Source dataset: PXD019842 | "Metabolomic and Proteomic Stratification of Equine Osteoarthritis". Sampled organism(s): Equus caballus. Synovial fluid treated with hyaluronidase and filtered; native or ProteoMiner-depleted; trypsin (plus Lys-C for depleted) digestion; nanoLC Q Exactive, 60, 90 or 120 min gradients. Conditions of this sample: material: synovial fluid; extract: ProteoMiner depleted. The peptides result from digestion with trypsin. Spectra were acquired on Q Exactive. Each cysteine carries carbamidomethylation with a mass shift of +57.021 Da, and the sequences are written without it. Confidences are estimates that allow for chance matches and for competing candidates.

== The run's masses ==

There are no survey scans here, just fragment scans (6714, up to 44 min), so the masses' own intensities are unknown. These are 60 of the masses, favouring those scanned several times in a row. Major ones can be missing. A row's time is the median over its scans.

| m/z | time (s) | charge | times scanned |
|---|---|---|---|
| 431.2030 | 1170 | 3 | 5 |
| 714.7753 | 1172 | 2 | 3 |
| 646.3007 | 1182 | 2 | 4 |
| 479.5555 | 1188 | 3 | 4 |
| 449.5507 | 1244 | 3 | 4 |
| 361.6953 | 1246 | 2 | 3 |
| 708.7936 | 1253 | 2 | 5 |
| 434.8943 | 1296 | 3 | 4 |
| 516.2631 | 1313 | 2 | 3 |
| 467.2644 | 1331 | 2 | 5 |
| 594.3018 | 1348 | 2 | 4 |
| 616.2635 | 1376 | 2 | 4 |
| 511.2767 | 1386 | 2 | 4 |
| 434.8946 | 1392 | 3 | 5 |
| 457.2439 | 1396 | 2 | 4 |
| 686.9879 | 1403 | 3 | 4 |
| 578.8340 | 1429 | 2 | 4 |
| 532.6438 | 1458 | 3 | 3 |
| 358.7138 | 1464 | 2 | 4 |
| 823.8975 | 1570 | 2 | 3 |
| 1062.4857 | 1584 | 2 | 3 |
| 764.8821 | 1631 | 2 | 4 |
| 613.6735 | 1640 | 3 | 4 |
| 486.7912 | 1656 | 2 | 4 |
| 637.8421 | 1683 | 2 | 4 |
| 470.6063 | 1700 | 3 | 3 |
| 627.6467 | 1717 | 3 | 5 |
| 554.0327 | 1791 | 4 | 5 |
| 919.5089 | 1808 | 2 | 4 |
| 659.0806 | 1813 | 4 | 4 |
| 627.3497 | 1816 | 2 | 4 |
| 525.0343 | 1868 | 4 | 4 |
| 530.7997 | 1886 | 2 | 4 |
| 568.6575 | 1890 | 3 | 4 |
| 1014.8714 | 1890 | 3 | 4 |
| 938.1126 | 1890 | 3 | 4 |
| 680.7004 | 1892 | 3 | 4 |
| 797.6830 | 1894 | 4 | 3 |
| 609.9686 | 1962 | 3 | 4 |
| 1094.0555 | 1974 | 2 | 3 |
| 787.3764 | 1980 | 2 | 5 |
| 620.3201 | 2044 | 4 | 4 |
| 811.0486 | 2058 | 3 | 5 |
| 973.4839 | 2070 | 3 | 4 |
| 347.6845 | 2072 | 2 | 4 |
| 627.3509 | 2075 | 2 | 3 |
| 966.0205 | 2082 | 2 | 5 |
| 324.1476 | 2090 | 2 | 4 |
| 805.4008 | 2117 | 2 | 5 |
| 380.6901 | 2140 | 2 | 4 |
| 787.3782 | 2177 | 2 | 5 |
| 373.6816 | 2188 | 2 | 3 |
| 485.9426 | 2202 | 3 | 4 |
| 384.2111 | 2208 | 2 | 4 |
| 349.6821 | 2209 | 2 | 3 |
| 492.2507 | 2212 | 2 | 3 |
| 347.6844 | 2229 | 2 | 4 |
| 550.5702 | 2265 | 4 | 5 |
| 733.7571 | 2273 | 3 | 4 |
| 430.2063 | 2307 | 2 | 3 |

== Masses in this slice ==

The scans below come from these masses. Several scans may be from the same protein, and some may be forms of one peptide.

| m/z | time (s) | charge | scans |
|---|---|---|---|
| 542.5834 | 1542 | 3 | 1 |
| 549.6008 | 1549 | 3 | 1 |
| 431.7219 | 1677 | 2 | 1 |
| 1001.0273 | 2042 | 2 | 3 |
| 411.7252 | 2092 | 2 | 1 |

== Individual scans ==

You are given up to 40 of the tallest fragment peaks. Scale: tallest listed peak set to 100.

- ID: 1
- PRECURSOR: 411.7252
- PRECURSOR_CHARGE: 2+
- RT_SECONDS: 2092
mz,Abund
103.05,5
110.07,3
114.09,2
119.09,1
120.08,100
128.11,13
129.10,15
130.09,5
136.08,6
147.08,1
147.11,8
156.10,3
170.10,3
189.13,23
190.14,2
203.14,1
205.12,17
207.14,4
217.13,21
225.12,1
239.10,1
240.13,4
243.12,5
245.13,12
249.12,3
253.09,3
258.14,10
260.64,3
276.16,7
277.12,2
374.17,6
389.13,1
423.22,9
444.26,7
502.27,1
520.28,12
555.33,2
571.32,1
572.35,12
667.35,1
Assignments: no ion series assigned
Peptide call: no reliable match

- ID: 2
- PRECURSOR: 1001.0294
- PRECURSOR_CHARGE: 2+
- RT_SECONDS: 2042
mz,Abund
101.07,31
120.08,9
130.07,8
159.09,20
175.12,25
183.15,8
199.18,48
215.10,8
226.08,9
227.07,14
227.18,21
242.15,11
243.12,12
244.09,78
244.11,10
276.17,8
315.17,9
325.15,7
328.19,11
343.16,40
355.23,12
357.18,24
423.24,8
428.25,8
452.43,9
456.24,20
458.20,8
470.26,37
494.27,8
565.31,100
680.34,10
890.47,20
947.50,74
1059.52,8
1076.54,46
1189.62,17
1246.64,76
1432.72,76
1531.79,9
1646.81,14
Assignments: 175.12 y1 +R; 276.17 y2 +T; 423.24 y3 +F; 494.27 y4 +A; 565.31 y5 +A; 680.34 y6 +D; 890.47 y8 +PI; 947.50 y9 +G; 1076.54 y10 +E; 1189.62 y11 +I; 1246.64 y12 +G; 1432.72 y13 +W; 1531.79 y14 +V; 1646.81 y15 +D; 227.18 b2 +LI; 355.23 b3 +Q; 470.26 b4 +D; 199.18 a2; 215.10 internal DV; 242.15 internal IQ; 244.09 internal QD; 244.11 internal WG; 343.16 internal QDV; 357.18 internal IQD; 456.24 internal IQDV; 458.20 internal DVWG; 101.07 immonium Q; 120.08 immonium F; 159.09 immonium W
Peptide call: LIQDVWGIEGPIDAAFTR [0.99]
Protein: Vitronectin (VTN, F6V881)

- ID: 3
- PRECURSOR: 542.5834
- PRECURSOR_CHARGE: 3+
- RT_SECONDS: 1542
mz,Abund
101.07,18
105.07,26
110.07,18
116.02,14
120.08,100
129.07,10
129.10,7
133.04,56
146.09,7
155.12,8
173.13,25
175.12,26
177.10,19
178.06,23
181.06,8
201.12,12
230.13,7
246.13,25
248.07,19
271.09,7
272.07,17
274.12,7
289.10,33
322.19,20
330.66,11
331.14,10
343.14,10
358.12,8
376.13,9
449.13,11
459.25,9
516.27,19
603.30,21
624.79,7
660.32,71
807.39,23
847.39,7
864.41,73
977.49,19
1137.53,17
Assignments: 175.12 y1 +R; 322.19 y2 +F; 459.25 y3 +H; 230.13 y3^2; 516.27 y4 +G; 603.30 y5 +S; 660.32 y6 +G; 330.66 y6^2; 807.39 y7 +F; 864.41 y8 +G; 977.49 y9 +L; 1137.53 y10 +C; 201.12 b2 +LS; 847.39 y8-17; 343.14 b3-18; 173.13 a2; 246.13 internal CL-28; 248.07 internal SC; 274.12 internal CL; 289.10 internal CQ; 331.14 internal CLG; 358.12 internal SCQ-18; 376.13 internal SCQ; 449.13 internal CQC; 101.07 immonium Q; 110.07 immonium H; 120.08 immonium F; 133.04 immonium C(cam)
Peptide call: LSCQCLGFGSGHFR [0.99]
Protein: Fibronectin (FN1, Q28377)

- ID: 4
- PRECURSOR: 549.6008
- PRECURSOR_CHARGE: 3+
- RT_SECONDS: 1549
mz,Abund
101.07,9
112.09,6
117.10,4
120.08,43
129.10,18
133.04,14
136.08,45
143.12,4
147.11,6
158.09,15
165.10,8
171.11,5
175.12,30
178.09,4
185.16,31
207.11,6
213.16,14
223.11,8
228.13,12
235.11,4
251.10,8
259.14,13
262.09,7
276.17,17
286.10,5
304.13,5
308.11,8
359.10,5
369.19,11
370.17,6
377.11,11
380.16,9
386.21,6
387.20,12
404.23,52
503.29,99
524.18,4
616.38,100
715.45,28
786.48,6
Assignments: 175.12 y1 +R; 276.17 y2 +T; 404.23 y3 +Q; 503.29 y4 +V; 616.38 y5 +L; 715.45 y6 +V; 786.48 y7 +A; 251.10 b2 +YS; 158.09 y1-17; 259.14 y2-17; 386.21 y3-18; 387.20 y3-17; 380.16 b3-18; 223.11 a2; 370.17 a3; 143.12 internal AV-28; 171.11 internal AV; 185.16 internal VL-28; 207.11 internal SF-28; 213.16 internal VL; 228.13 internal VQ; 235.11 internal SF; 262.09 internal CT; 308.11 internal FC; 359.10 internal CTD-18; 377.11 internal CTD; 524.18 internal FCTD; 101.07 immonium Q; 112.09 immonium R-17; 120.08 immonium F; 133.04 immonium C(cam); 136.08 immonium Y
Peptide call: YSFCTDSAVLVQTR [0.99]
Protein: Fibronectin (FN1, Q28377)

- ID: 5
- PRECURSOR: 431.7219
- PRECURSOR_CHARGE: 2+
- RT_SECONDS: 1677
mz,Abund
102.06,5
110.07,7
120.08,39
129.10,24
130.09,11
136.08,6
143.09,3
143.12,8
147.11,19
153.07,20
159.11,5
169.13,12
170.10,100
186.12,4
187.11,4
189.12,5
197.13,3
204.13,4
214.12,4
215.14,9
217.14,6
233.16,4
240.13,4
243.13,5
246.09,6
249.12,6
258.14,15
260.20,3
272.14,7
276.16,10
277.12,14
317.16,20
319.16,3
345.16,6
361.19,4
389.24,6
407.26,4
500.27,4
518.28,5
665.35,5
Assignments: 147.11 y1 +K; 260.20 y2 +I; 389.24 y3 +E; 518.28 y4 +E; 345.16 b3 +LCA; 129.10 y1-18; 130.09 y1-17; 500.27 y4-18; 317.16 a3; 102.06 immonium E
Peptide call: LCAEEIK [0.98]
Protein: Ras homolog family member U (RHOU, F7BU65)

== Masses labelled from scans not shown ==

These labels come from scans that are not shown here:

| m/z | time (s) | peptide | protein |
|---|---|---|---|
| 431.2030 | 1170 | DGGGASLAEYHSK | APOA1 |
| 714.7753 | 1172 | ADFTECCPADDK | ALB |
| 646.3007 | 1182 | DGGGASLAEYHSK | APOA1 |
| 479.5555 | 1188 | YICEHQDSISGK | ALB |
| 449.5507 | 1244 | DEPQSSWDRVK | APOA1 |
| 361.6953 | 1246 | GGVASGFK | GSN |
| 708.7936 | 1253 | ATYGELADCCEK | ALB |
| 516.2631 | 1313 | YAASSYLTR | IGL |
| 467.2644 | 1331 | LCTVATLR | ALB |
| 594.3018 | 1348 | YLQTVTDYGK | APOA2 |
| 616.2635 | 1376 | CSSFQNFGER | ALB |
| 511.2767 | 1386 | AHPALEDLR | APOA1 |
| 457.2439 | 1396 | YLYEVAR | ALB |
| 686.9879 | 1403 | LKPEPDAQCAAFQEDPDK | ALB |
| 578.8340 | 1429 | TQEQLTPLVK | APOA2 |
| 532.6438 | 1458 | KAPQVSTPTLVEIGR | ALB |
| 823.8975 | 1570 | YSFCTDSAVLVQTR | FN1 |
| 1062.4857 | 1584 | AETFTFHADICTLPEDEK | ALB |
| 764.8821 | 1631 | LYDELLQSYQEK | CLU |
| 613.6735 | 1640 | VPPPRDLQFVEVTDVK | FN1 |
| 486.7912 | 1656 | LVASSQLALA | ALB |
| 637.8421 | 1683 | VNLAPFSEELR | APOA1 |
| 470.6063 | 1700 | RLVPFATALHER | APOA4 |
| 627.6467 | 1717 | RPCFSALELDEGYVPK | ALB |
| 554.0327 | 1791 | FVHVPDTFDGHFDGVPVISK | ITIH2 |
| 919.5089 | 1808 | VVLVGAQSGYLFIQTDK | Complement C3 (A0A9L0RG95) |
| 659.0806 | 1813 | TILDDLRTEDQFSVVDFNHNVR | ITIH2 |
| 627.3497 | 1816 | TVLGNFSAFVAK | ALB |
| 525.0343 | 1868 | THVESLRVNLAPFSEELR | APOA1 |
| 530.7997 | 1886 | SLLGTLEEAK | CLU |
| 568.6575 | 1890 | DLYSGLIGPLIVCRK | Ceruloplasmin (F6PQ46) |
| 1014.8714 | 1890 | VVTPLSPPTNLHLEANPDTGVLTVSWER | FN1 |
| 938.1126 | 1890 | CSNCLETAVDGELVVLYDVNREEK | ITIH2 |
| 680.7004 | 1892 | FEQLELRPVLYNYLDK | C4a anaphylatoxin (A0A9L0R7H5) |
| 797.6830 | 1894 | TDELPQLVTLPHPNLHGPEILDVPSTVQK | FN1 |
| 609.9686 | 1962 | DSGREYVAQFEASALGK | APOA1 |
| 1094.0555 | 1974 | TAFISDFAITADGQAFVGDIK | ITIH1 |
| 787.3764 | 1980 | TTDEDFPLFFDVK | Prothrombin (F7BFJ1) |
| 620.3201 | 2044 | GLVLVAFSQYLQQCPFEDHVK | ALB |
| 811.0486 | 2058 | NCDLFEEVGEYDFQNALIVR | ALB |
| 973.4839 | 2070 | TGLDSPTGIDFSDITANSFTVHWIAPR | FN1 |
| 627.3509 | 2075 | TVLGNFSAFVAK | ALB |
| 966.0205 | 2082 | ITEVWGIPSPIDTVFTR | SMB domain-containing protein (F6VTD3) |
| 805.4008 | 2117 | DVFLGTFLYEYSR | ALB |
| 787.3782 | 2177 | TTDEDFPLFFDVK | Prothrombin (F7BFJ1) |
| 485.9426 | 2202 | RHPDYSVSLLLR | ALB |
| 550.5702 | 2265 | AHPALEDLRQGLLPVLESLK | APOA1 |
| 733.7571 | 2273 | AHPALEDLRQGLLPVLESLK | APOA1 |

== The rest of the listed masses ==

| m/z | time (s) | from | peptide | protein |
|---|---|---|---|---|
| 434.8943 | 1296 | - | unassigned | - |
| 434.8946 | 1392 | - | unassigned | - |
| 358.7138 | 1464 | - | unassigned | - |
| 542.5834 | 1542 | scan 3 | LSCQCLGFGSGHFR | FN1 |
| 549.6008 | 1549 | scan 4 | YSFCTDSAVLVQTR | FN1 |
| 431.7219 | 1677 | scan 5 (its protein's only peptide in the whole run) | LCAEEIK | RHOU (rests on one peptide) |
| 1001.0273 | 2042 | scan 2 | LIQDVWGIEGPIDAAFTR | VTN |
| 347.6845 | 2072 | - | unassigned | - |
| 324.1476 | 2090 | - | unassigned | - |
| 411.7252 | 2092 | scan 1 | unassigned | - |
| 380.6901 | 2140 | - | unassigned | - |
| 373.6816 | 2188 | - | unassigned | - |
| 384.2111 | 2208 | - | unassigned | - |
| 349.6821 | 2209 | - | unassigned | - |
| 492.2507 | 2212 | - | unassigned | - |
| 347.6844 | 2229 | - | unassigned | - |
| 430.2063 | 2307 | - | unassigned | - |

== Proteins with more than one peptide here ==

- Scans 3 and 4: 2 peptides of Fibronectin (FN1, Q28377). These scans cover residues 398-411 and 2322-2335 of its 2477 residues.